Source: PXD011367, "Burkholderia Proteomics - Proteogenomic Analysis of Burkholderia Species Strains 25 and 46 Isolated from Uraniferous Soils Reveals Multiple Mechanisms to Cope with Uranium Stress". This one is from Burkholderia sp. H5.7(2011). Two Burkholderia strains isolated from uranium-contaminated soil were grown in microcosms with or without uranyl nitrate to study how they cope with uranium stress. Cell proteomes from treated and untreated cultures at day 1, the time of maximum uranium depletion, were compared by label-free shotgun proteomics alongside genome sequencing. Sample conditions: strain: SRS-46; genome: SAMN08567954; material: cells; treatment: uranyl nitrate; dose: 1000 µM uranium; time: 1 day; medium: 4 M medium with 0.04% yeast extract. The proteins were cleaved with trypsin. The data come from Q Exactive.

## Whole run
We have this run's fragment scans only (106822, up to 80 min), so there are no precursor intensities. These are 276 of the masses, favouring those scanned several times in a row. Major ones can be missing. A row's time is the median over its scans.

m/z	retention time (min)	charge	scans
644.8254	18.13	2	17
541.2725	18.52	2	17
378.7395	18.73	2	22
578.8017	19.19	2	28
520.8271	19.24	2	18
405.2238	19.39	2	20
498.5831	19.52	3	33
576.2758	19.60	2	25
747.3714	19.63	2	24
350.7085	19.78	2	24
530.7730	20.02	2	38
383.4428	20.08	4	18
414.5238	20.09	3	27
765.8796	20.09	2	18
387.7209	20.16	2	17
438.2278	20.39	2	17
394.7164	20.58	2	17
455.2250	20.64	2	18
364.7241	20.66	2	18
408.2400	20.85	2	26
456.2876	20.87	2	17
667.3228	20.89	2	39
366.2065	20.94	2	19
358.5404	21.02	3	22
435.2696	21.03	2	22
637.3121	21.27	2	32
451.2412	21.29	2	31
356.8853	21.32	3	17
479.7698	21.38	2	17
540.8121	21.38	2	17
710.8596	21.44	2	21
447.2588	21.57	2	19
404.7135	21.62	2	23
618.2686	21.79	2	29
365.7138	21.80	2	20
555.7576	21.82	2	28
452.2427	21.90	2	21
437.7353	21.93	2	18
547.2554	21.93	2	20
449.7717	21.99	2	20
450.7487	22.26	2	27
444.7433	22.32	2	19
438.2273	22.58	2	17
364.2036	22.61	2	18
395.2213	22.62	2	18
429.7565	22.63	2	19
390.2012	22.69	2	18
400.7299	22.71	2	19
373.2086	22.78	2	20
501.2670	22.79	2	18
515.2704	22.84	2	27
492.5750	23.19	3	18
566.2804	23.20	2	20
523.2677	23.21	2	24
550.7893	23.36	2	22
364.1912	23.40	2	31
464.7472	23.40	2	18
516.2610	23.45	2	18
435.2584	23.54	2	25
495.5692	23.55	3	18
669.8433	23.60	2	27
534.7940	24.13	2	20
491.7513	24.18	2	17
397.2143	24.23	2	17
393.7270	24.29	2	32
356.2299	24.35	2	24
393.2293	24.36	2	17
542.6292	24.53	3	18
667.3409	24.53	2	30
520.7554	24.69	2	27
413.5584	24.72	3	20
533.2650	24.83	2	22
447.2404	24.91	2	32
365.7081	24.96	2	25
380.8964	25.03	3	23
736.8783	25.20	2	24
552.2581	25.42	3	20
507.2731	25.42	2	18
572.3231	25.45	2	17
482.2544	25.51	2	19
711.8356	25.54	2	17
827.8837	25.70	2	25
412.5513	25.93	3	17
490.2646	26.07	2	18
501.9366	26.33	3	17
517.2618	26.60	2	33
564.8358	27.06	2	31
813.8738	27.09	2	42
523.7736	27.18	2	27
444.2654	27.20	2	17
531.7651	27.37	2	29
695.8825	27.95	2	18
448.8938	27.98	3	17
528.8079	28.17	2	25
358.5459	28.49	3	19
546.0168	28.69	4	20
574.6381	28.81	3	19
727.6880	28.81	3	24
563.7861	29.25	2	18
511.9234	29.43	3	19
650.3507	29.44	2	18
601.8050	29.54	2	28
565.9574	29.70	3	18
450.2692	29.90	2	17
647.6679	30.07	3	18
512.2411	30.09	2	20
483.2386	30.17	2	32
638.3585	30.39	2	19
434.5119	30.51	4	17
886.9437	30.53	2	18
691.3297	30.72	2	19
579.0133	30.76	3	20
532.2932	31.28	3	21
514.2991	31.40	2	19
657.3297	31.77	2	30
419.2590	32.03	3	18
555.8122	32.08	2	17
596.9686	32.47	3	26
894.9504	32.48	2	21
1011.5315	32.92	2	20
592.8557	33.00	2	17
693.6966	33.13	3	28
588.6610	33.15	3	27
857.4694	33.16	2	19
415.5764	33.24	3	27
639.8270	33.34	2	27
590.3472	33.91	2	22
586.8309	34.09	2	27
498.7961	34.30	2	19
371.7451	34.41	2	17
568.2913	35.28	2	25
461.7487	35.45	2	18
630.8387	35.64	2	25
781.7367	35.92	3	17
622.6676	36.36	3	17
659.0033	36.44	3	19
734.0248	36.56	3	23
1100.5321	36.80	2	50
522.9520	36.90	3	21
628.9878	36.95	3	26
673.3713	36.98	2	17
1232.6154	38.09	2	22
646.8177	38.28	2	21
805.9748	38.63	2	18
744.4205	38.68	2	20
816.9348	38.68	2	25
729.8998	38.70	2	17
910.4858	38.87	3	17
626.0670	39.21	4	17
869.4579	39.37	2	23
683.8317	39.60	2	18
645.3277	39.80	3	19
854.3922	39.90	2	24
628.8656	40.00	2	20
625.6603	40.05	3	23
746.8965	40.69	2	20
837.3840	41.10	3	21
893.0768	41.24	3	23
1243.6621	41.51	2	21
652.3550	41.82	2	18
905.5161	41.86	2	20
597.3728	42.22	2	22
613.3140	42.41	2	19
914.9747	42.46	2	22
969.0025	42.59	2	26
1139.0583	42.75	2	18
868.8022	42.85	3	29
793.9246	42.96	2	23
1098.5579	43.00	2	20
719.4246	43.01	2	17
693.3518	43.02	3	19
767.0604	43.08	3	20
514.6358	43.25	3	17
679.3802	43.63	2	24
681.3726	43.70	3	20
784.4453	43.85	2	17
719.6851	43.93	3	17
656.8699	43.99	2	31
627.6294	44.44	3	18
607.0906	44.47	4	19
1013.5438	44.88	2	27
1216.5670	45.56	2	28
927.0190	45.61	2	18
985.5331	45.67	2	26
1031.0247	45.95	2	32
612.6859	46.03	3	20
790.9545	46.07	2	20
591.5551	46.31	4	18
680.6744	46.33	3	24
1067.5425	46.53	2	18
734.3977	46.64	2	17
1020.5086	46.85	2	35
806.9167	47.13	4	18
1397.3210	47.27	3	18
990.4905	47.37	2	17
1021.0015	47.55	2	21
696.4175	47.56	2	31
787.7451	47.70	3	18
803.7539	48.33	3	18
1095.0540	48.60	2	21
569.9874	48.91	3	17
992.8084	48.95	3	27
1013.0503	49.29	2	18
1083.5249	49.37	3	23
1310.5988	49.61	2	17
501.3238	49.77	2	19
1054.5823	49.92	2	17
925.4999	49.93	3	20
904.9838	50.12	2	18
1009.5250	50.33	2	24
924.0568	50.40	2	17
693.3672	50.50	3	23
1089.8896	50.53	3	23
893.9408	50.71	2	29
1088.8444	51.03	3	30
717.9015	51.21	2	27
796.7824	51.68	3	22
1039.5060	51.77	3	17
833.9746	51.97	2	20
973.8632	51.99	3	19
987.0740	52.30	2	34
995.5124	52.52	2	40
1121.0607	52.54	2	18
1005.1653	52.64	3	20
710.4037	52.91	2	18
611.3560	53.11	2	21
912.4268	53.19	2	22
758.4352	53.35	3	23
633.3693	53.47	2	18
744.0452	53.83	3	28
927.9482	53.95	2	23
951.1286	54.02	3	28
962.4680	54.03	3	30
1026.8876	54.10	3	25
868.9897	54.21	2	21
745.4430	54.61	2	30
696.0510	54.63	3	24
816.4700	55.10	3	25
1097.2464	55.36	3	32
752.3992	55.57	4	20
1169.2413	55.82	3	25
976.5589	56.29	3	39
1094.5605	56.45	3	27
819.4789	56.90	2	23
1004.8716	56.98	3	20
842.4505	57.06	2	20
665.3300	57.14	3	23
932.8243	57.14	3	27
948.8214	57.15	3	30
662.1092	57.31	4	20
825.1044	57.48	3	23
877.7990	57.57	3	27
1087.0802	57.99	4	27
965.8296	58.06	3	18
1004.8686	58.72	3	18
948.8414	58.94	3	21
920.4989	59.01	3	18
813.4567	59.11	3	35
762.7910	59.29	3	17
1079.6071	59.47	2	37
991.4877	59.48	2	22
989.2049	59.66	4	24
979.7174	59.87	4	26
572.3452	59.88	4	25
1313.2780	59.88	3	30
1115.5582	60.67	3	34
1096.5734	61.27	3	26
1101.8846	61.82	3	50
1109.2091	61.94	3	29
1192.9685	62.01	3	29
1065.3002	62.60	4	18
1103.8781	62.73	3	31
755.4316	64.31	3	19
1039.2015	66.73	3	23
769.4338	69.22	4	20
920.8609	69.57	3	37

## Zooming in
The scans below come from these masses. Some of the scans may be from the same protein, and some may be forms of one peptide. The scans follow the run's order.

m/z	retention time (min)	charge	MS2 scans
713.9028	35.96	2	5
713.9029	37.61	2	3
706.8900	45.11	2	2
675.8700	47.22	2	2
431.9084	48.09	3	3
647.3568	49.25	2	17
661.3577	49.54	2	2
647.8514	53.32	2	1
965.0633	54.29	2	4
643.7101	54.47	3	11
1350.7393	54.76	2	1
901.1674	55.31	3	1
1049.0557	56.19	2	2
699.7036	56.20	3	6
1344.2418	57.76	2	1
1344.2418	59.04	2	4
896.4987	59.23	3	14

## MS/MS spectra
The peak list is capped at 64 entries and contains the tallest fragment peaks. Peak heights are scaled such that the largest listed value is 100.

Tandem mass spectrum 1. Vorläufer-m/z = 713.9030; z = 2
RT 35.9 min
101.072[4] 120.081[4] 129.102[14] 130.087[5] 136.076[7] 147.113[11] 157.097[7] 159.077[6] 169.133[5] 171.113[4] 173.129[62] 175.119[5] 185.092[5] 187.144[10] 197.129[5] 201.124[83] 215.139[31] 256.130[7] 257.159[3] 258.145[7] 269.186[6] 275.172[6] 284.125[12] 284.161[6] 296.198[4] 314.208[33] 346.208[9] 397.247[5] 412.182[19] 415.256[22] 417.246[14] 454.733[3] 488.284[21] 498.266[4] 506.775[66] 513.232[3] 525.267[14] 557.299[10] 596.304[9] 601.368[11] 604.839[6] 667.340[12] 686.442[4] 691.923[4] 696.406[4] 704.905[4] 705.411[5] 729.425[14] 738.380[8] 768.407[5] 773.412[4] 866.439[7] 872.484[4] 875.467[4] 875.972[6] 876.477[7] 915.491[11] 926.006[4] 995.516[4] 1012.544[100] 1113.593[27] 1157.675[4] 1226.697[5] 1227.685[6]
Peptide call: SLLTPE(+57.02)QIAAAQK
Conf.: good, 90%
Protein: Phasin (PHA-granule associated protein) (VL15_23155, A0A0J5WHF0, Burkholderia cepacia)
Annotated peaks:
y9 1012.54
b2 201.12
y9²⁺ 506.78
a2 173.13
b3 314.21
internal-LT 215.14
y10 1113.59
b4 415.26
y5 488.28
internal-PE(+57.02)Q 412.18
y4 417.25
y1-H2O 129.10
internal-PE(+57.02)QI 525.27
y7 729.43
internal-PE(+57.02) 284.13
internal-PE(+57.02)QIAA 667.34
y6 601.37
y1 147.11
y8 915.49
internal-LT-CO 187.14
y10²⁺ 557.30
y3 346.21
internal-PE(+57.02)QIA 596.30
internal-PE(+57.02)-CO 256.13
y2-NH3 258.15
y2 275.17
y11-H2O²⁺ 604.84
b4-H2O 397.25
internal-LT-H2O 197.13
y1-NH3 130.09
y9-NH3²⁺ 498.27
imm. Q 101.07
y9-NH3 995.52
b3-H2O 296.20
internal-TPE(+57.02)Q 513.23
y2-H2O 257.16

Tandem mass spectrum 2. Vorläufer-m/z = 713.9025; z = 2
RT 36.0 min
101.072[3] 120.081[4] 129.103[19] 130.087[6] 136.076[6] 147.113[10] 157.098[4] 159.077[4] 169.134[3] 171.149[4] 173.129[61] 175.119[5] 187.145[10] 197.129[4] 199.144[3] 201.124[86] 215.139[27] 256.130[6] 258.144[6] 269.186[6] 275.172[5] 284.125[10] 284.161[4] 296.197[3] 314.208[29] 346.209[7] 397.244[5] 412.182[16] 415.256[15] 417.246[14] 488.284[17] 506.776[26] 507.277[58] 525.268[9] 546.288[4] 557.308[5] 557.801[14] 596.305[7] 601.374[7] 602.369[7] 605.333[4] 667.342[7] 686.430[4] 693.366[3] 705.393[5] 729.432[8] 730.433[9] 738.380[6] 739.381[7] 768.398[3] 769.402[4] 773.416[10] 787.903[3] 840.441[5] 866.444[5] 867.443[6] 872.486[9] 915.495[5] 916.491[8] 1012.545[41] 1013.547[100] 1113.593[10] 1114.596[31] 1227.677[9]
Same precursor as scan 1 and at about the same time. Recurring here: scan 1's y4, y5, y6, y7, y8, y9, y9²⁺ and y10.
Peptide call: SLLTPE(+57.02)QIAAAQK
Conf.: good, 90%
Protein: Phasin (PHA-granule associated protein) (VL15_23155, A0A0J5WHF0, Burkholderia cepacia)
Annotated peaks:
b2 201.12
a2 173.13
y9 1012.55
b3 314.21
internal-LT 215.14
y9²⁺ 506.78
y1-H2O 129.10
y5 488.28
internal-PE(+57.02)Q 412.18
b4 415.26
y4 417.25
internal-PE(+57.02) 284.13
internal-LT-CO 187.15
y1 147.11
y10 1113.59
internal-PE(+57.02)QI 525.27
y7 729.43
y6 601.37
internal-PE(+57.02)QIAA 667.34
y3 346.21
internal-PE(+57.02)QIA 596.31
y1-NH3 130.09
internal-PE(+57.02)-CO 256.13
y2-NH3 258.14
y8 915.50
y2 275.17
parent-NH3²⁺ 705.39
b4-H2O 397.24
y11-NH3²⁺ 605.33
internal-LT-H2O 197.13
b3-H2O 296.20
imm. Q 101.07

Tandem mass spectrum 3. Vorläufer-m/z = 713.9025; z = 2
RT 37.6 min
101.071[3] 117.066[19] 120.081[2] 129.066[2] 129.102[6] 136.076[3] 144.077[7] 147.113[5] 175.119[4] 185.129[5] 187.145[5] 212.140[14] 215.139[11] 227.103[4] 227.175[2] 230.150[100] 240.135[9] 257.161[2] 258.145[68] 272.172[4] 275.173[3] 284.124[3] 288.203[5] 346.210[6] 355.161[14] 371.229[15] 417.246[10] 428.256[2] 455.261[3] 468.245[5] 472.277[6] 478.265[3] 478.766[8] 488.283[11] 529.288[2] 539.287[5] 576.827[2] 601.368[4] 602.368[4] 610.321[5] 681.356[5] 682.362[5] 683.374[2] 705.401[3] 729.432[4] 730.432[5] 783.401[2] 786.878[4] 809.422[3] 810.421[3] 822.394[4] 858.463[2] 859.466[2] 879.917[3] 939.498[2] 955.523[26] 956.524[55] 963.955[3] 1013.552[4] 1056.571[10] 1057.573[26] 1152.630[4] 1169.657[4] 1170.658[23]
The same precursor as scan 2, but 2 min later. A modification may sit on another residue here, which would move the fragments between the two sites. Shared peaks include that scan's y1, y2, y3, y4, y5, y6 and y7.
Peptide call: (+57.02)-SLLTPEQIAAAQK
Conf.: fair, 70%
Protein: Phasin (PHA-granule associated protein) (VL15_23155, A0A0J5WHF0, Burkholderia cepacia), if the peptide is right
Annotated peaks:
a2 230.15
b2 258.15
y9 955.52
a1 117.07
b3 371.23
internal-PEQ 355.16
y5 488.28
internal-LT 215.14
y10 1056.57
y4 417.25
b2-H2O 240.14
y1-H2O 129.10
y3 346.21
b4 472.28
internal-LT-CO 187.15
internal-PEQI 468.25
internal-PEQIAA 610.32
internal-IA 185.13
internal-PEQIA 539.29
y1 147.11
y11 1169.66
internal-PE 227.10
b11 1152.63
y7 729.43
y6 601.37
y9²⁺ 478.27
imm. Q 101.07
y2 275.17
y8 iso1 859.47
y2-H2O 257.16
y8 858.46
internal-LL 227.18

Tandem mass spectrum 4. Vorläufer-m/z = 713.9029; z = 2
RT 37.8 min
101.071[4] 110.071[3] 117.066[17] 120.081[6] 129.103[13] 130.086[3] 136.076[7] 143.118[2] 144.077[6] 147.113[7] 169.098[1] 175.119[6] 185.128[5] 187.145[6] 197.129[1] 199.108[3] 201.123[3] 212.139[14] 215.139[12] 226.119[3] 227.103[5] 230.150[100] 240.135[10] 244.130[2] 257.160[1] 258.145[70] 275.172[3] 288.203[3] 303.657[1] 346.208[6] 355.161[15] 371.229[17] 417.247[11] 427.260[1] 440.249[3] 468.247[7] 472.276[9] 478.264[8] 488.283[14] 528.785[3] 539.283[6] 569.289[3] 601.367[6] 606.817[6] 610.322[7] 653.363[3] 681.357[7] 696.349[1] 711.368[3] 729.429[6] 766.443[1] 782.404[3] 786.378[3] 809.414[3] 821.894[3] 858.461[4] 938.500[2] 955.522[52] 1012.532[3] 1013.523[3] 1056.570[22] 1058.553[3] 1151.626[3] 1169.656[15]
The same precursor as scan 1, but 2 min later. A modification may sit on another residue here, which would move the fragments between the two sites. Recurring here: that scan's y1, y2, y3, y4, y5, y6 and y7.
Peptide call: (+57.02)-SLLTPEQIAAAQK
Conf.: fair, 70%
Protein: Phasin (PHA-granule associated protein) (VL15_23155, A0A0J5WHF0, Burkholderia cepacia), if the peptide is right
Annotated peaks:
a2 230.15
b2 258.15
y9 955.52
y10 1056.57
b3 371.23
a1 117.07
y11 1169.66
internal-PEQ 355.16
y5 488.28
y1-H2O 129.10
internal-LT 215.14
y4 417.25
b2-H2O 240.14
b4 472.28
y9²⁺ 478.26
internal-PEQIAA 610.32
y1 147.11
internal-PEQI 468.25
internal-LT-CO 187.15
y3 346.21
y6 601.37
y7 729.43
internal-PEQIA 539.28
internal-PE 227.10
internal-IA 185.13
y8 858.46
imm. Q 101.07
y2 275.17
internal-TP 199.11
y1-NH3 130.09
y10²⁺ 528.79
y9-NH3 938.50
internal-LT-H2O 197.13
y2-H2O 257.16

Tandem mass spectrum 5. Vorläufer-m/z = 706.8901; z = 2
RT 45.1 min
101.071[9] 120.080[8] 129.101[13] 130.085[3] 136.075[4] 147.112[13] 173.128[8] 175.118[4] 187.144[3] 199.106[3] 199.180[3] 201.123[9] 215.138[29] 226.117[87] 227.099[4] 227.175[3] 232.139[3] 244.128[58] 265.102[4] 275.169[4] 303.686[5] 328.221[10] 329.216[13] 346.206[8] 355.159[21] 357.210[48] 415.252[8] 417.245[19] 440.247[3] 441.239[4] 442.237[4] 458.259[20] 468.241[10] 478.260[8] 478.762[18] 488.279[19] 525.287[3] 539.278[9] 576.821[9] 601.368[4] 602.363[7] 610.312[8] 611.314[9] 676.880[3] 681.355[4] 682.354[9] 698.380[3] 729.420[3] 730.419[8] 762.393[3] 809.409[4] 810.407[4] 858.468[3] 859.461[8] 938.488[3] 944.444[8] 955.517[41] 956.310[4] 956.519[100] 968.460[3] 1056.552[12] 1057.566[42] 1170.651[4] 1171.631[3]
Against scan 2, the neutral mass is about 14.02 Da lighter. Shared peaks include that scan's y1, y2, y3, y4, y5, y6 and y7.
Peptide call: (+43.01)-SLLTPEQIAAAQK
Conf.: good, 90%
Protein: Phasin (PHA-granule associated protein) (VL15_23155, A0A0J5WHF0, Burkholderia cepacia)
Annotated peaks:
b2-H2O 226.12
b2 244.13
b3 357.21
y9 955.52
internal-LT 215.14
internal-PEQ 355.16
b4 458.26
y5 488.28
y4 417.25
y1-H2O 129.10
y1 147.11
a3 329.22
y10 1056.55
internal-PEQI 468.24
internal-LLT 328.22
internal-PEQIA 539.28
imm. Q 101.07
y9²⁺ 478.26
internal-PEQIAA 610.31
y3 346.21
y2 275.17
y6 601.37
internal-LL-CO 199.18
y7 729.42
y8 858.47
b4-H2O 440.25
internal-TP 199.11
internal-LL 227.18
internal-LT-CO 187.14
y1-NH3 130.09
y9-NH3 938.49
parent-NH3²⁺ 698.38

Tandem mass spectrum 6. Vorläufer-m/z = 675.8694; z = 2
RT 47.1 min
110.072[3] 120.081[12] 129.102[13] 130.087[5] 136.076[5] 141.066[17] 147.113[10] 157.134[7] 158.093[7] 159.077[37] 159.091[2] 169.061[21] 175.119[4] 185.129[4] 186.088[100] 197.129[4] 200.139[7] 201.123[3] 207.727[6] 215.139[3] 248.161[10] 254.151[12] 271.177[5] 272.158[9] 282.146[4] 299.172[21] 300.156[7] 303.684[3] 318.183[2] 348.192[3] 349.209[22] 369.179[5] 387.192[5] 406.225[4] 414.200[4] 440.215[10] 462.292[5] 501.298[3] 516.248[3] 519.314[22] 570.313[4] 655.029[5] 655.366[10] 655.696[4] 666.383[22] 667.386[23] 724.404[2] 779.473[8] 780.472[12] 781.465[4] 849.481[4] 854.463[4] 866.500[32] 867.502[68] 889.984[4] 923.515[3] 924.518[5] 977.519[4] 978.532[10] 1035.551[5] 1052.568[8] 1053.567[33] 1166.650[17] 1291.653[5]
Peptide call: ANLE(+57.02)SLFGLTTK
Conf.: fair, 75%
Protein: Phasin (PHA-granule associated protein) (VL15_23155, A0A0J5WHF0, Burkholderia cepacia), if the peptide is right
Annotated peaks:
b2 186.09
y8 866.50
y5 519.31
y3 349.21
y6 666.38
b3 299.17
b2-NH3 169.06
y1-H2O 129.10
imm. F 120.08
y2 248.16
y1 147.11
y7 779.47
y9 1052.57
a2 158.09
internal-LE(+57.02) 300.16
a3 271.18
y4 462.29
y1-NH3 130.09
internal-LT-H2O 197.13
internal-NLE(+57.02) 414.20
b3-NH3 282.15
y5-H2O 501.30
internal-SLF 348.19
internal-LT 215.14
internal-SL 201.12
internal-LFG 318.18

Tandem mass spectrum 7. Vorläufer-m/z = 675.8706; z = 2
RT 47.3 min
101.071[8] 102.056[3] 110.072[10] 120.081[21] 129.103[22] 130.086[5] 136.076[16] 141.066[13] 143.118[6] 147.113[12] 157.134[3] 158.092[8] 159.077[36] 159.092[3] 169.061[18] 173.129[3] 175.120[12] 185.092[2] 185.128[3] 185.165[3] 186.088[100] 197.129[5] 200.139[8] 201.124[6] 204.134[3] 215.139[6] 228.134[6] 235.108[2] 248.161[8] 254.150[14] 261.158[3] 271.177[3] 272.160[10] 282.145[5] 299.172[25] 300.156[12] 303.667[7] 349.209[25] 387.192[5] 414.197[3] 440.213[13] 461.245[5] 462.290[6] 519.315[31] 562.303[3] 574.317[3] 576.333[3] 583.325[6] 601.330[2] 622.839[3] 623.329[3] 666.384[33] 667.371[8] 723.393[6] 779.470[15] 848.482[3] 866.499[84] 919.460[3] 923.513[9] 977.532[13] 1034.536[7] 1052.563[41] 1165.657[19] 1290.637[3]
Peptide call: ANLE(+57.02)SLFGLTTK
Conf.: fair, 75%
Protein: Phasin (PHA-granule associated protein) (VL15_23155, A0A0J5WHF0, Burkholderia cepacia), if the peptide is right
Annotated peaks:
b2 186.09
y8 866.50
y9 1052.56
y6 666.38
y5 519.32
y3 349.21
b3 299.17
y1-H2O 129.10
imm. F 120.08
y10 1165.66
b2-NH3 169.06
y7 779.47
internal-GLT-H2O 254.15
y1 147.11
internal-LE(+57.02) 300.16
internal-GLT 272.16
internal-NL-CO 200.14
a2 158.09
y2 248.16
y4 462.29
internal-SL 201.12
y10²⁺ 583.33
internal-NL 228.13
internal-LT 215.14
internal-LT-H2O 197.13
b3-NH3 282.15
y1-NH3 130.09
internal-NLE(+57.02) 414.20
y10-H2O²⁺ 574.32
a3 271.18
y8-H2O 848.48
internal-SL-CO 173.13

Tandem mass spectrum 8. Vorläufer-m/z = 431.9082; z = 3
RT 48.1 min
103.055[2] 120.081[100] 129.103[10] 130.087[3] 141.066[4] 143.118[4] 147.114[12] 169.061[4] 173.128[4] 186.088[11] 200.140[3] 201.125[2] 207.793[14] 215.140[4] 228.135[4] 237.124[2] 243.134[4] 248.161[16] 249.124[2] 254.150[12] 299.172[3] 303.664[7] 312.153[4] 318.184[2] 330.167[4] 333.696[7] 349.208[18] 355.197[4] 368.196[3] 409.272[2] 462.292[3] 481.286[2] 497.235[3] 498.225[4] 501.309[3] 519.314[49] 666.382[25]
Peptide call: ANLESLFGLTTK
Conf.: firm, 99%
Protein: Phasin (PHA-granule associated protein) (VL15_23155, A0A0J5WHF0, Burkholderia cepacia)
Annotated peaks:
imm. F 120.08
y5 519.31
y6 666.38
y3 349.21
y2 248.16
y1 147.11
b2 186.09
y1-H2O 129.10
y6²⁺ 333.70
internal-LT 215.14
internal-LE 243.13
internal-NL 228.14
internal-LES-H2O 312.15
b2-NH3 169.06
internal-SL-CO 173.13
b5-NH3 498.23
internal-LES 330.17
b5-H2O 497.24
internal-NL-CO 200.14
y5-H2O 501.31
y1-NH3 130.09
b3 299.17
y4 462.29
internal-LFG 318.18
internal-SL 201.13

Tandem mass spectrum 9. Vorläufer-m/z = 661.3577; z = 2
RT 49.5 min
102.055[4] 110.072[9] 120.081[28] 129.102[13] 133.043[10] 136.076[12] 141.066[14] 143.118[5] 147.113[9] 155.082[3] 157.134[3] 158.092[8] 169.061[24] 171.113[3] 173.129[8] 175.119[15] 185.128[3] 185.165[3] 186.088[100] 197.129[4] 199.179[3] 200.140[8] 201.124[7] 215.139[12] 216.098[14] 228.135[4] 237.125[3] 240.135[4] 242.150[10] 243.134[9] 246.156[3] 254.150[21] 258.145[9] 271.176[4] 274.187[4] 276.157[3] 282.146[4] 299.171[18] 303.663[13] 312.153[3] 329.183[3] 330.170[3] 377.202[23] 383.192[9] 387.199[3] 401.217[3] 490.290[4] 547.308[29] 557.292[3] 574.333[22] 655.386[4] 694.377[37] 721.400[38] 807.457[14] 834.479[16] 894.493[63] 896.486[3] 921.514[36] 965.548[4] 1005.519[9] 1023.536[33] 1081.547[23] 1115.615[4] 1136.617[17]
Against scan 8, this peptide measures about 28.00 Da heavier. Recurring here: scan 8's b2, b3 and y1. Shifted by that mass: that scan's y2 to 276.16, y3 to 377.20, y4 to 490.29, y5 to 547.31, y6 to 694.38.
Peptide call: ANLESLFGLTT(+27.99)K
Conf.: good, 90%
Protein: Phasin (PHA-granule associated protein) (VL15_23155, A0A0J5WHF0, Burkholderia cepacia)
Annotated peaks:
b2 186.09
y8 894.49
y6 694.38
y9 1023.54
y5 547.31
imm. F 120.08
b2-NH3 169.06
y3 377.20
b3 299.17
y10 1136.62
y7 807.46
y1-H2O 129.10
internal-LT 215.14
internal-LE 243.13
y2-H2O 258.15
y1 147.11
y9-H2O 1005.52
a2 158.09
internal-NL-CO 200.14
internal-SL-CO 173.13
internal-SL 201.12
internal-GL-CO 143.12
y4 490.29
b3-NH3 282.15
internal-NL 228.14
imm. E 102.06
internal-LT-H2O 197.13
a3 271.18
y2 276.16
internal-GL 171.11

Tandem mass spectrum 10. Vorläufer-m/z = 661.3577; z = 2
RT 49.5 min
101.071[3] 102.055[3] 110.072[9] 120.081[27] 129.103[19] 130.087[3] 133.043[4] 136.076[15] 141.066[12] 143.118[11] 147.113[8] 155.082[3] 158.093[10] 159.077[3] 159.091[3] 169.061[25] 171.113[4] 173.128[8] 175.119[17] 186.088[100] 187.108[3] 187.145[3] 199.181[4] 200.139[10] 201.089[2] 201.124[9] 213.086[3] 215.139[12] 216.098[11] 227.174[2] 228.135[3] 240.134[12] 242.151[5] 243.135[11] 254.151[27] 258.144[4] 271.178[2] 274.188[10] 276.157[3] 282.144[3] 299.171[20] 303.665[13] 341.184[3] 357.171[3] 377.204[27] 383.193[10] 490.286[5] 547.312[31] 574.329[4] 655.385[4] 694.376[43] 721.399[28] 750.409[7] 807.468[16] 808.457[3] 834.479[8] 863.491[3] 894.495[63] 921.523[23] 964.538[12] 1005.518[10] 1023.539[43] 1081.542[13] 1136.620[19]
The same precursor as scan 9 and at about the same time. Shared peaks include that scan's y3, y4, y5, y6, y7, y8, y9 and y10.
Peptide call: ANLESLFGLTT(+27.99)K
Conf.: good, 90%
Protein: Phasin (PHA-granule associated protein) (VL15_23155, A0A0J5WHF0, Burkholderia cepacia)
Annotated peaks:
b2 186.09
y8 894.50
y9 1023.54
y6 694.38
y5 547.31
imm. F 120.08
y3 377.20
b2-NH3 169.06
b3 299.17
y1-H2O 129.10
y10 1136.62
y7 807.47
internal-LT 215.14
internal-GL-CO 143.12
internal-LE 243.14
y9-H2O 1005.52
a2 158.09
internal-NL-CO 200.14
internal-SL 201.12
internal-SL-CO 173.13
y1 147.11
y4 490.29
internal-GL 171.11
y2-H2O 258.14
internal-NL 228.14
imm. E 102.06
b3-NH3 282.14
y2 276.16
internal-LT-CO 187.15
y1-NH3 130.09
a3 271.18

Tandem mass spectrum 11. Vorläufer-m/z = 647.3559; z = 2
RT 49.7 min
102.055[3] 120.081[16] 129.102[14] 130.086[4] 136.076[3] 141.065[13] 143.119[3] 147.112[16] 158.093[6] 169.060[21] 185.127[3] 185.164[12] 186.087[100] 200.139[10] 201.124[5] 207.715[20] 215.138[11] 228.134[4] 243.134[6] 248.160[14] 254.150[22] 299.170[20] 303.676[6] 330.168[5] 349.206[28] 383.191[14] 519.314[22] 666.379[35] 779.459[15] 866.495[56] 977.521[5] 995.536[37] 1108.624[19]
The same neutral mass as scan 8, at another charge, but 2 min later. Shared peaks include scan 8's b2, b3, y1, y2, y3, y5 and y6.
Peptide call: ANLESLFGLTTK
Conf.: firm, 99%
Protein: Phasin (PHA-granule associated protein) (VL15_23155, A0A0J5WHF0, Burkholderia cepacia)
Annotated peaks:
b2 186.09
y8 866.50
y9 995.54
y6 666.38
y3 349.21
y5 519.31
b2-NH3 169.06
b3 299.17
y10 1108.62
imm. F 120.08
y1 147.11
y7 779.46
y1-H2O 129.10
y2 248.16
internal-LT 215.14
internal-NL-CO 200.14
a2 158.09
internal-LE 243.13
internal-LES 330.17
internal-SL 201.12
y9-H2O 977.52
y1-NH3 130.09
internal-NL 228.13
imm. E 102.06

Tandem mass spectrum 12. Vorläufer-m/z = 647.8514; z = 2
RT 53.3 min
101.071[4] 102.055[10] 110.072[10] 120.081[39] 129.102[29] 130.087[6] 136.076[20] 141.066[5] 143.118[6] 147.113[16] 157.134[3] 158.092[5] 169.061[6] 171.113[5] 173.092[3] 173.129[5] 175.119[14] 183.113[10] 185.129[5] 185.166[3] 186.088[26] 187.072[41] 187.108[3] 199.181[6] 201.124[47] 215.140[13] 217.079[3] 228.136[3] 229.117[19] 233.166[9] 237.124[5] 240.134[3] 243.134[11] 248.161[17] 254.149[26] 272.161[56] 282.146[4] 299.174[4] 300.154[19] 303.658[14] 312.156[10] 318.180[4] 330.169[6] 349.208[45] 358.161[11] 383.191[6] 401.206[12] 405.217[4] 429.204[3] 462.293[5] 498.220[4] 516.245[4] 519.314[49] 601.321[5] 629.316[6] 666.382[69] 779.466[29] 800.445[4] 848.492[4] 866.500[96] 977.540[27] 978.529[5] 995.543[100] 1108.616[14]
Compared with scan 8, this peptide measures about 0.99 Da heavier. Recurring here: that scan's y1, y2, y3, y4, y5 and y6. Moved by the same mass: scan 8's b2 to 187.07, b3 to 300.15.
Peptide call: AN(+0.98)LESLFGLTTK
Conf.: firm, 98%
Protein: Phasin (PHA-granule associated protein) (VL15_23155, A0A0J5WHF0, Burkholderia cepacia)
Annotated peaks:
y9 995.54
y8 866.50
y6 666.38
a3 272.16
y5 519.31
internal-SL 201.12
y3 349.21
b2 187.07
imm. F 120.08
y7 779.47
y1-H2O 129.10
y9-H2O 977.54
b3 300.15
internal-N(+0.98)L 229.12
y2 248.16
y1 147.11
y10 1108.62
internal-LT 215.14
internal-N(+0.98)LE 358.16
internal-LE 243.13
internal-SL-H2O 183.11
imm. E 102.06
internal-LES-H2O 312.16
y1-NH3 130.09
internal-GL-CO 143.12
b6 629.32
b2-H2O 169.06
internal-LES 330.17
y4 462.29
internal-SL-CO 173.13
internal-GL 171.11
a6 601.32
y8-H2O 848.49
internal-LFG 318.18
internal-SLFG 405.22
b5-H2O 498.22
b3-H2O 282.15

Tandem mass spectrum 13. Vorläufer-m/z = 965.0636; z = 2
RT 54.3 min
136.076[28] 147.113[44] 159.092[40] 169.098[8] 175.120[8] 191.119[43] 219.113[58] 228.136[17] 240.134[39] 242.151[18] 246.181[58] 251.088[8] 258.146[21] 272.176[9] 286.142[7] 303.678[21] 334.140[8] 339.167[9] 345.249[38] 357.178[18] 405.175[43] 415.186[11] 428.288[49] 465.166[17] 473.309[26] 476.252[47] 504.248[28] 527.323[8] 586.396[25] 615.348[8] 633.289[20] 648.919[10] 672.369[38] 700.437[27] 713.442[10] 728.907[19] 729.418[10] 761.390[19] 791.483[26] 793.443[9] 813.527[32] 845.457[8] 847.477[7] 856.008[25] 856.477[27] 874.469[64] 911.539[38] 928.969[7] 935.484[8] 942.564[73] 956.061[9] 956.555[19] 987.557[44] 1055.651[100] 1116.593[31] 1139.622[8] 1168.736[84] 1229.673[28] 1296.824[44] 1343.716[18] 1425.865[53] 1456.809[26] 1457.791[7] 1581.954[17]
Peptide call: AFEGVEKLIELNLQVVK
Conf.: firm, 99%
Protein: Phasin (PHA-granule associated protein) (VL15_23155, A0A0J5WHF0, Burkholderia cepacia)
Annotated peaks:
y9 1055.65
y10 1168.74
y8 942.56
b8 874.47
b2 219.11
y2 246.18
y12 1425.87
a5 476.25
b9 987.56
y1 147.11
y11 1296.82
b4 405.18
a2 191.12
internal-EK-H2O 240.13
b12²⁺ 672.37
y3 345.25
y7 813.53
b10 1116.59
b5 504.25
b11 1229.67
y6 700.44
y4 473.31
b13 1456.81
y14²⁺ 791.48
y15²⁺ 856.01
y5 586.40
internal-EK 258.15
b6 633.29
b13²⁺ 728.91
parent-NH3²⁺ 956.56
b7 761.39
b12 1343.72
internal-ELN 357.18
internal-LQ 242.15
y14 1581.95
internal-LN 228.14
internal-EGVE 415.19
y12²⁺ 713.44
y11²⁺ 648.92
parent-H2O²⁺ 956.06
internal-ELN-H2O 339.17
b11²⁺ 615.35
internal-FEG 334.14
internal-EGV 286.14
y15-NH3²⁺ 847.48

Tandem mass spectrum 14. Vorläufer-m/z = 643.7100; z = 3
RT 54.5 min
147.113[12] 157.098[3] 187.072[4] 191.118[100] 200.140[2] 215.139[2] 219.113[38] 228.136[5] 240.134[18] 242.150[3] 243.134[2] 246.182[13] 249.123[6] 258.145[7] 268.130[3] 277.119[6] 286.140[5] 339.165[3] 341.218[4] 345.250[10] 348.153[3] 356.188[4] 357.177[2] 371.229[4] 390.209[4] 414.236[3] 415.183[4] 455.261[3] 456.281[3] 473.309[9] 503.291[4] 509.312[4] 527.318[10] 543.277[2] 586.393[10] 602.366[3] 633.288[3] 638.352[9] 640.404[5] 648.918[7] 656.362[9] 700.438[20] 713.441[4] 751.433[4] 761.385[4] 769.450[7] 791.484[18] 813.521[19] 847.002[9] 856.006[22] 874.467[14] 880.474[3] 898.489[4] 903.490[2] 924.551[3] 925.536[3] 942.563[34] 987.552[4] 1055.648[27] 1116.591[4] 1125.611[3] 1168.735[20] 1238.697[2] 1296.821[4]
Same neutral mass as scan 13, in a different charge state and at about the same time. Recurring here: scan 13's y8, y9, y10, y11, y11²⁺, y12²⁺, y14²⁺ and y15²⁺.
Peptide call: AFEGVEKLIELNLQVVK
Conf.: firm, 99%
Protein: Phasin (PHA-granule associated protein) (VL15_23155, A0A0J5WHF0, Burkholderia cepacia)
Annotated peaks:
a2 191.12
b2 219.11
y8 942.56
y9 1055.65
y15²⁺ 856.01
y6 700.44
y10 1168.74
y7 813.52
internal-EK-H2O 240.13
y14²⁺ 791.48
b8 874.47
y2 246.18
y1 147.11
y3 345.25
y5 586.39
y15-H2O²⁺ 847.00
y4 473.31
internal-EK 258.15
y11²⁺ 648.92
internal-FE-CO 249.12
internal-FE 277.12
internal-LN 228.14
internal-EGV 286.14
y11-NH3²⁺ 640.40
internal-EKL 371.23
b9 987.55
internal-EGVE 415.18
b10 1116.59
y12²⁺ 713.44
internal-EG 187.07
y11 1296.82
internal-LNL 341.22
b7 761.39
internal-EGV-H2O 268.13
internal-ELN-H2O 339.17
b3 348.15
y4-NH3 456.28
internal-LQ 242.15
internal-GV 157.10
internal-NLQV 455.26
y8-NH3 925.54
b6 633.29
internal-GVEK 414.24
y8-H2O 924.55
internal-IE 243.13
internal-ELN 357.18
internal-IE-CO 215.14
internal-LN-CO 200.14

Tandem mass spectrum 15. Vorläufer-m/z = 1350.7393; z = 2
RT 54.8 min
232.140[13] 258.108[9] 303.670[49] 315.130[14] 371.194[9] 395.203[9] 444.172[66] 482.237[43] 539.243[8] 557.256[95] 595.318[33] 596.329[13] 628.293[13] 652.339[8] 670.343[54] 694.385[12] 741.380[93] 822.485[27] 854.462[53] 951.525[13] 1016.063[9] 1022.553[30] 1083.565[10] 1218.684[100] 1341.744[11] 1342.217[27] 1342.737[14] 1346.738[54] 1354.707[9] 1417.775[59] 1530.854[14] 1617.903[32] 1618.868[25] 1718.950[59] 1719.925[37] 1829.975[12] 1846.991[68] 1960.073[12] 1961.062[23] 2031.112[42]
Peptide call: unidentified

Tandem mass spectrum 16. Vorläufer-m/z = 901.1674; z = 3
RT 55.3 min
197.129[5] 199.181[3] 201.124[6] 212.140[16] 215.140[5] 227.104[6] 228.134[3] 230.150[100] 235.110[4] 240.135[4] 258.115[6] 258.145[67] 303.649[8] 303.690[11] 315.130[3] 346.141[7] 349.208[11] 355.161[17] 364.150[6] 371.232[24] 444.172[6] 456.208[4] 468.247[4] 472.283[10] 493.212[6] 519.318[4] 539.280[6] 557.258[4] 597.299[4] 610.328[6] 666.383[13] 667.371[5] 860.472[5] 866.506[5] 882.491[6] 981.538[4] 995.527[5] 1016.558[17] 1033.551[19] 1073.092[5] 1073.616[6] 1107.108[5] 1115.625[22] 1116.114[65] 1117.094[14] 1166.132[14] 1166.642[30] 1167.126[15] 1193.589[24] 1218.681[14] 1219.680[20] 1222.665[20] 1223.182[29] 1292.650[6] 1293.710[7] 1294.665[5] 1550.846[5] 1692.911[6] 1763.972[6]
Peptide call: (+57.02)-SLLTPEQIAAAQKANLESLFGLTTK
Conf.: tentative, 40%
Protein: Phasin (PHA-granule associated protein) (VL15_23155, A0A0J5WHF0, Burkholderia cepacia), if the peptide is right
Annotated peaks:
a2 230.15
b2 258.15
y22²⁺ iso1 1166.64
b3 371.23
y21²⁺ 1115.63
y11 1222.67
internal-PEQ 355.16
b23-H2O²⁺ 1218.68
y22²⁺ 1166.13
y6 666.38
y3 349.21
b4 472.28
y12 1293.71
internal-SL 201.12
internal-PEQIA 539.28
internal-PE 227.10
internal-LT 215.14
y9 995.53
y8 866.51
y21-NH3²⁺ 1107.11
internal-LT-H2O 197.13
internal-PEQI 468.25
y5 519.32
internal-TPEQ 456.21
b2-H2O 240.14
internal-NL 228.13

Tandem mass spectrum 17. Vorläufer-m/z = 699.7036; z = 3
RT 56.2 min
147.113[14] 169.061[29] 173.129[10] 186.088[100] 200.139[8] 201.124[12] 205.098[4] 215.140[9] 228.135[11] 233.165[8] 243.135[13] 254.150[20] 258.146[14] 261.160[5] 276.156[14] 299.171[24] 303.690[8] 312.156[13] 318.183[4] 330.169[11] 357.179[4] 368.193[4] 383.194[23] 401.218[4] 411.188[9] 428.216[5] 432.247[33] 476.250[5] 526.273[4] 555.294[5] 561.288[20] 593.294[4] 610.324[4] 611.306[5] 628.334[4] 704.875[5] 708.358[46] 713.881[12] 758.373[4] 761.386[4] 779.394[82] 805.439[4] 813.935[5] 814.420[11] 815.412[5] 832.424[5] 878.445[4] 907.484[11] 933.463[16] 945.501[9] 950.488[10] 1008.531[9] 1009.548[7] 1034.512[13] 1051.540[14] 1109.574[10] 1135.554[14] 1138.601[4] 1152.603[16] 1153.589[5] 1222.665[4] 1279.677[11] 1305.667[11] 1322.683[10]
Relative to scan 8, the neutral mass is about 803.39 Da heavier. Recurring here: that scan's b2, b3 and y1. Shifted by that mass: scan 8's y2 to 1051.54 (y9 here), y3 to 1152.60 (y10 here), y5 to 1322.68 (y12 here).
Peptide call: ANLESLFGLTTK(+43.01)AFEGVEK
Conf.: good, 90%
Protein: Phasin (PHA-granule associated protein) (VL15_23155, A0A0J5WHF0, Burkholderia cepacia)
Annotated peaks:
b2 186.09
y7 779.39
y6 708.36
y4 432.25
b2-NH3 169.06
b3 299.17
y5 561.29
y10 1152.60
y8-NH3 933.46
y10-NH3 1135.55
y1 147.11
y2 276.16
y9 1051.54
y2-H2O 258.15
y9-NH3 1034.51
internal-LES-H2O 312.16
internal-LE 243.14
internal-SL 201.12
b8-H2O 814.42
y12-NH3 1305.67
internal-NL 228.14
internal-LES 330.17
y8 950.49
y12 1322.68
internal-SL-CO 173.13
internal-LT 215.14
b4-NH3 411.19
b9 945.50
internal-LF-CO 233.17
internal-NL-CO 200.14
b8 832.42
b4 428.22
internal-LF 261.16
b6-NH3 611.31
y7-H2O 761.39
internal-LFG 318.18
b6 628.33
internal-FG 205.10
y9²⁺ 526.27
internal-NLE 357.18
b6-H2O 610.32
b7-NH3 758.37

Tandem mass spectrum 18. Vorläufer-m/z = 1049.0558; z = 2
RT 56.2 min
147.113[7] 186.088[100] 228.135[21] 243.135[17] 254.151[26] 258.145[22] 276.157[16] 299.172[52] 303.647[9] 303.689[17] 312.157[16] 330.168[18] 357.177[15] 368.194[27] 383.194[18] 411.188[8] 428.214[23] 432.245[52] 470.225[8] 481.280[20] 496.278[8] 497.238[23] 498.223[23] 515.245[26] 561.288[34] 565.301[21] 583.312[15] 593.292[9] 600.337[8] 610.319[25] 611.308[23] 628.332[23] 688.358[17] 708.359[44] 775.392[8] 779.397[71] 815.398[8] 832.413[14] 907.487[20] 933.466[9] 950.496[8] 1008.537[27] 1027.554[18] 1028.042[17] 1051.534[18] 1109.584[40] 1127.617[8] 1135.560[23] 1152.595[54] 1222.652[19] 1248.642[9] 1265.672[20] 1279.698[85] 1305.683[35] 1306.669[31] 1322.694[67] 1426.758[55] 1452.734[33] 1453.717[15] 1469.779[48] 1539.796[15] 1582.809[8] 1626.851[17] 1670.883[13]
Same neutral mass as scan 17, in a different charge state and at about the same time. Shared peaks include that scan's y4, y5, y6, y7, y8, y9, y10 and y12.
Peptide call: ANLESLFGLTTK(+43.01)AFEGVEK
Conf.: good, 90%
Protein: Phasin (PHA-granule associated protein) (VL15_23155, A0A0J5WHF0, Burkholderia cepacia)
Annotated peaks:
b2 186.09
y7 779.40
y12 1322.69
y10 1152.60
y4 432.25
b3 299.17
y13 1469.78
y6 708.36
y12-NH3 1305.68
y5 561.29
y13-NH3 1452.73
b5 515.25
b6-H2O 610.32
b6 628.33
b6-NH3 611.31
b5-H2O 497.24
b5-NH3 498.22
y10-NH3 1135.56
b4 428.21
y2-H2O 258.15
internal-NL 228.14
y11 1265.67
y9 1051.53
internal-LES 330.17
internal-LE 243.14
y2 276.16
internal-LES-H2O 312.16
internal-NLE 357.18
b8 832.41
y8-NH3 933.47
y11-NH3 1248.64
b7 775.39
b4-NH3 411.19
y8 950.50
a6 600.34
b8-NH3 815.40
y1 147.11

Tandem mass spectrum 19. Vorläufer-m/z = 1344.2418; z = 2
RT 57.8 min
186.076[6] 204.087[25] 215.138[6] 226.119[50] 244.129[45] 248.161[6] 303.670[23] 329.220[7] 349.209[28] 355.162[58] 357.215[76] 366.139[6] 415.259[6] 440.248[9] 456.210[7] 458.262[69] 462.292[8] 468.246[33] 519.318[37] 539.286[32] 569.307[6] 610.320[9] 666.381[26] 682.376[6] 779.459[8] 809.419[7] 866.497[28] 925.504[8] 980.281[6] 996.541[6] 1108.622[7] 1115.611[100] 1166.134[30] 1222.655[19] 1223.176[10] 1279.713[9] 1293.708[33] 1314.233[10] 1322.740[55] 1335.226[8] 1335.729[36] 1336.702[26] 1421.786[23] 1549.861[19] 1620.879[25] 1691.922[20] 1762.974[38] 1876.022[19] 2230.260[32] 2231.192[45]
Against scan 5, this peptide measures about 1274.70 Da heavier. Shared peaks include that scan's b2, b3 and b4. Moved by the same mass: that scan's y1 to 1421.79 (y13 here), y2 to 1549.86 (y14 here), y3 to 1620.88 (y15 here), y4 to 1691.92 (y16 here), y5 to 1762.97 (y17 here).
Peptide call: (+43.01)-SLLTPEQIAAAQKANLESLFGLTTK
Conf.: good, 90%
Protein: Phasin (PHA-granule associated protein) (VL15_23155, A0A0J5WHF0, Burkholderia cepacia)
Annotated peaks:
y21²⁺ 1115.61
b3 357.22
b4 458.26
internal-PEQ 355.16
b2-H2O 226.12
b2 244.13
y17 1762.97
y5 519.32
parent-NH3²⁺ 1335.73
internal-PEQI 468.25
y12 1293.71
internal-PEQIA 539.29
y22²⁺ 1166.13
y3 349.21
y8 866.50
y6 666.38
y15 1620.88
y13 1421.79
y16 1691.92
y14 1549.86
y11 1222.66
y18 1876.02
internal-PEQIAA 610.32
b4-H2O 440.25
b8 925.50
y4 462.29
parent-H2O²⁺ 1335.23
y7 779.46
a3 329.22
y10 1108.62
internal-TPEQ 456.21
internal-LT 215.14
y2 248.16
b9 996.54

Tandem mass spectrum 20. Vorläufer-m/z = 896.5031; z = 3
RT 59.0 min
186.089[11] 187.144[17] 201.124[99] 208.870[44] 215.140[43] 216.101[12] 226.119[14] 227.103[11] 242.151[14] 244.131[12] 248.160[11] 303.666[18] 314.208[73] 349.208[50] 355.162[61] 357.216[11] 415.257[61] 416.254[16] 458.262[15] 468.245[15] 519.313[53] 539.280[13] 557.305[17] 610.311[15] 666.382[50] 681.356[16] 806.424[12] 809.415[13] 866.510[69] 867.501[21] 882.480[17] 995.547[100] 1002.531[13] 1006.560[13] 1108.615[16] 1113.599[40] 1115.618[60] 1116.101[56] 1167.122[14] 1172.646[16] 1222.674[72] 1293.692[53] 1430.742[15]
The same neutral mass as scan 19, in a different charge state. A modification may sit on another residue here, which would move the fragments between the two sites. The peaks in common include that scan's y2, y3, y5, y6, y8, y10, y11 and y12.
Peptide call: SLLTPEQIAAAQK(+43.01)ANLESLFGLTTK
Conf.: fair, 75%
Competing matches: (+43.01)-SLLTPEQIAAAQKANLESLFGLTTK - speculative, 10%
Positional isomers that this scan does not fully resolve.
Protein: Phasin (PHA-granule associated protein) (VL15_23155, A0A0J5WHF0, Burkholderia cepacia)
Annotated peaks (best match):
y9 995.55
b2 201.12
b3 314.21
y11 1222.67
y8 866.51
internal-PEQ 355.16
b4 415.26
y12 1293.69
y5 519.31
y6 666.38
y3 349.21
internal-LT 215.14
b21²⁺ 1113.60
internal-LT-CO 187.14
b8 882.48
y10 1108.62
internal-PEQI 468.25
internal-QI 242.15
b10-H2O 1006.56
internal-PEQIA 539.28
b19-H2O²⁺ 1002.53
y2 248.16
internal-PE 227.10
internal-AN 186.09

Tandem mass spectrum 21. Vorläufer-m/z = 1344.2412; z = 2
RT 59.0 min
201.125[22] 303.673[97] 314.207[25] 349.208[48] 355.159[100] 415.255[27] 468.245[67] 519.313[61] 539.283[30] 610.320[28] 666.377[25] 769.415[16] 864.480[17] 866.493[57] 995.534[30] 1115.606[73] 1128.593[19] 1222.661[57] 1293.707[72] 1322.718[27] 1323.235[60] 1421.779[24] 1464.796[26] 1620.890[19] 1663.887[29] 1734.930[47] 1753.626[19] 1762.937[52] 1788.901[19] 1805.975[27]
Same precursor as scan 19. A modification may sit on another residue here, which would move the fragments between the two sites. Recurring here: that scan's y3, y5, y6, y8, y11 and y12.
Peptide call: SLLTPEQIAAAQK(+43.01)ANLESLFGLTTK
Conf.: good, 90%
Protein: Phasin (PHA-granule associated protein) (VL15_23155, A0A0J5WHF0, Burkholderia cepacia)
Annotated peaks:
internal-PEQ 355.16
y12 1293.71
internal-PEQI 468.25
y5 519.31
y8 866.49
y11 1222.66
y3 349.21
y16 1734.93
internal-PEQIA 539.28
y9 995.53
y15 1663.89
internal-PEQIAA 610.32
b4 415.26
y17 1805.98
y13 1464.80
y6 666.38
b3 314.21
b2 201.13
y21-NH3²⁺ 1128.59
b8-H2O 864.48
b7 769.42

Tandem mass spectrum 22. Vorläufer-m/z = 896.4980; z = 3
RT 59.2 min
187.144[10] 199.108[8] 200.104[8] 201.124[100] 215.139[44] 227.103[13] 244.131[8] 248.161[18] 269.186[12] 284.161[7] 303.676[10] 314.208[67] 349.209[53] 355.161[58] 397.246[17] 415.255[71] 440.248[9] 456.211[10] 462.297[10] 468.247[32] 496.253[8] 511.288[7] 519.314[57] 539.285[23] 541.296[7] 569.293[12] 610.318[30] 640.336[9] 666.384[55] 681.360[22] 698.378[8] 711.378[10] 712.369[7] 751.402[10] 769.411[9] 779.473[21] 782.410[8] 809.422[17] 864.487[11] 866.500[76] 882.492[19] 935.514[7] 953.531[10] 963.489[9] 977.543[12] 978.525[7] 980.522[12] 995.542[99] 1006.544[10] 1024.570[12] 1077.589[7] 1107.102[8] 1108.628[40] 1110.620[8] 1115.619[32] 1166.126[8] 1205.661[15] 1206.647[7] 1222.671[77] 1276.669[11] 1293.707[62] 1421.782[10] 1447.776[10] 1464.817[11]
Same neutral mass as scan 19, at another charge. A modification may sit on another residue here, which would move the fragments between the two sites. The peaks in common include that scan's y4, y5, y6, y7, y8, y10, y11 and y12.
Peptide call: SLLTPEQIAAAQK(+43.01)ANLESLFGLTTK
Conf.: good, 90%
Protein: Phasin (PHA-granule associated protein) (VL15_23155, A0A0J5WHF0, Burkholderia cepacia)
Annotated peaks:
b2 201.12
y9 995.54
y11 1222.67
y8 866.50
b4 415.26
b3 314.21
y12 1293.71
internal-PEQ 355.16
y5 519.31
y6 666.38
y3 349.21
internal-LT 215.14
y10 1108.63
internal-PEQI 468.25
internal-PEQIAA 610.32
internal-PEQIA 539.29
y7 779.47
b8 882.49
y2 248.16
b4-H2O 397.25
b12-H2O 1205.66
internal-PE 227.10
b10 1024.57
y13 1464.82
b8-H2O 864.49
b9 953.53
internal-LT-CO 187.14
y4 462.30
b7-H2O 751.40
internal-TPEQ 456.21
b7 769.41
internal-AQ 200.10
internal-TP 199.11
y9-NH3 978.53
b12-NH3 1206.65
b9-H2O 935.51
b11-H2O 1077.59

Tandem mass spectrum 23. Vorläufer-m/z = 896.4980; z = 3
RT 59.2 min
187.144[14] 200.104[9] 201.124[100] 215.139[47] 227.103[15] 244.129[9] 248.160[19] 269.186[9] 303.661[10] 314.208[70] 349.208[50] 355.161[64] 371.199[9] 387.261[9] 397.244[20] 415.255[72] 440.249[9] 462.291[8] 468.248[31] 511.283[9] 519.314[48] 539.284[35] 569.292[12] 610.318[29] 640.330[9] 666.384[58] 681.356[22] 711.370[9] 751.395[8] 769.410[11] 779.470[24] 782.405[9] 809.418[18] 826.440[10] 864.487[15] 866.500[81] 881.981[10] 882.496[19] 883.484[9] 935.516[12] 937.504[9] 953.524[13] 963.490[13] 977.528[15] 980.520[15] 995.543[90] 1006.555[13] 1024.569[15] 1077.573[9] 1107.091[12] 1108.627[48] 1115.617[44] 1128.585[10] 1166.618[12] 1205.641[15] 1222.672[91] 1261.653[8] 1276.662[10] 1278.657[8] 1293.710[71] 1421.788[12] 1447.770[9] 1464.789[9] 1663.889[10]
The same precursor as scan 22 and at about the same time. The peaks in common include scan 22's y5, y6, y7, y8, y9, y10, y11 and y12.
Peptide call: SLLTPEQIAAAQK(+43.01)ANLESLFGLTTK
Conf.: good, 90%
Protein: Phasin (PHA-granule associated protein) (VL15_23155, A0A0J5WHF0, Burkholderia cepacia)
Annotated peaks:
b2 201.12
y11 1222.67
y9 995.54
y8 866.50
b4 415.26
y12 1293.71
b3 314.21
internal-PEQ 355.16
y6 666.38
y3 349.21
y10 1108.63
y5 519.31
internal-LT 215.14
internal-PEQIA 539.28
internal-PEQI 468.25
internal-PEQIAA 610.32
y7 779.47
b4-H2O 397.24
b8 882.50
y2 248.16
y9-H2O 977.53
internal-PE 227.10
b10 1024.57
b8-H2O 864.49
internal-LT-CO 187.14
b10-H2O 1006.56
b9 953.52
b9-H2O 935.52
b7 769.41
y15 1663.89
internal-AQ 200.10
a4 387.26
y4 462.29
b7-H2O 751.40

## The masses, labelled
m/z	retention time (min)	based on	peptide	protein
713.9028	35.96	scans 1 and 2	SLLTPE(+57.02)QIAAAQK	Phasin (PHA-granule associated protein) (A0A0J5WHF0)
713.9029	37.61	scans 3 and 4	(+57.02)-SLLTPEQIAAAQK (uncertain)	Phasin (PHA-granule associated protein) (A0A0J5WHF0), if the peptide is right
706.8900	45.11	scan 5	(+43.01)-SLLTPEQIAAAQK	Phasin (PHA-granule associated protein) (A0A0J5WHF0)
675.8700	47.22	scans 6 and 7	ANLE(+57.02)SLFGLTTK (uncertain)	Phasin (PHA-granule associated protein) (A0A0J5WHF0), if the peptide is right
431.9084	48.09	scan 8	ANLESLFGLTTK	Phasin (PHA-granule associated protein) (A0A0J5WHF0)
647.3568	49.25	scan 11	ANLESLFGLTTK	Phasin (PHA-granule associated protein) (A0A0J5WHF0)
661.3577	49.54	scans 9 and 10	ANLESLFGLTT(+27.99)K	Phasin (PHA-granule associated protein) (A0A0J5WHF0)
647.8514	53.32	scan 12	AN(+0.98)LESLFGLTTK	Phasin (PHA-granule associated protein) (A0A0J5WHF0)
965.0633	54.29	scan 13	AFEGVEKLIELNLQVVK	Phasin (PHA-granule associated protein) (A0A0J5WHF0)
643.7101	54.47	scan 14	AFEGVEKLIELNLQVVK	Phasin (PHA-granule associated protein) (A0A0J5WHF0)
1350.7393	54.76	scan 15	not assigned	-
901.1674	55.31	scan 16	(+57.02)-SLLTPEQIAAAQKANLESLFGLTTK (only a guess)	Phasin (PHA-granule associated protein) (A0A0J5WHF0), if the peptide is right
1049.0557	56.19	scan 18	ANLESLFGLTTK(+43.01)AFEGVEK	Phasin (PHA-granule associated protein) (A0A0J5WHF0)
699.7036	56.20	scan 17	ANLESLFGLTTK(+43.01)AFEGVEK	Phasin (PHA-granule associated protein) (A0A0J5WHF0)
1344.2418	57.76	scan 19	(+43.01)-SLLTPEQIAAAQKANLESLFGLTTK	Phasin (PHA-granule associated protein) (A0A0J5WHF0)
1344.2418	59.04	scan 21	SLLTPEQIAAAQK(+43.01)ANLESLFGLTTK	Phasin (PHA-granule associated protein) (A0A0J5WHF0)
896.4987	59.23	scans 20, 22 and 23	SLLTPEQIAAAQK(+43.01)ANLESLFGLTTK	Phasin (PHA-granule associated protein) (A0A0J5WHF0)

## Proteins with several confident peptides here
- Scans 1, 2, 5, 8, 9, 10, 11, 12, 13, 14, 17, 18, 19, 20, 21, 22 and 23: 5 peptides of Phasin (PHA-granule associated protein) (VL15_23155, A0A0J5WHF0, Burkholderia cepacia). These scans cover residues 2-43 of its 188 residues. Scans 3, 4, 6, 7 and 16 may belong here too.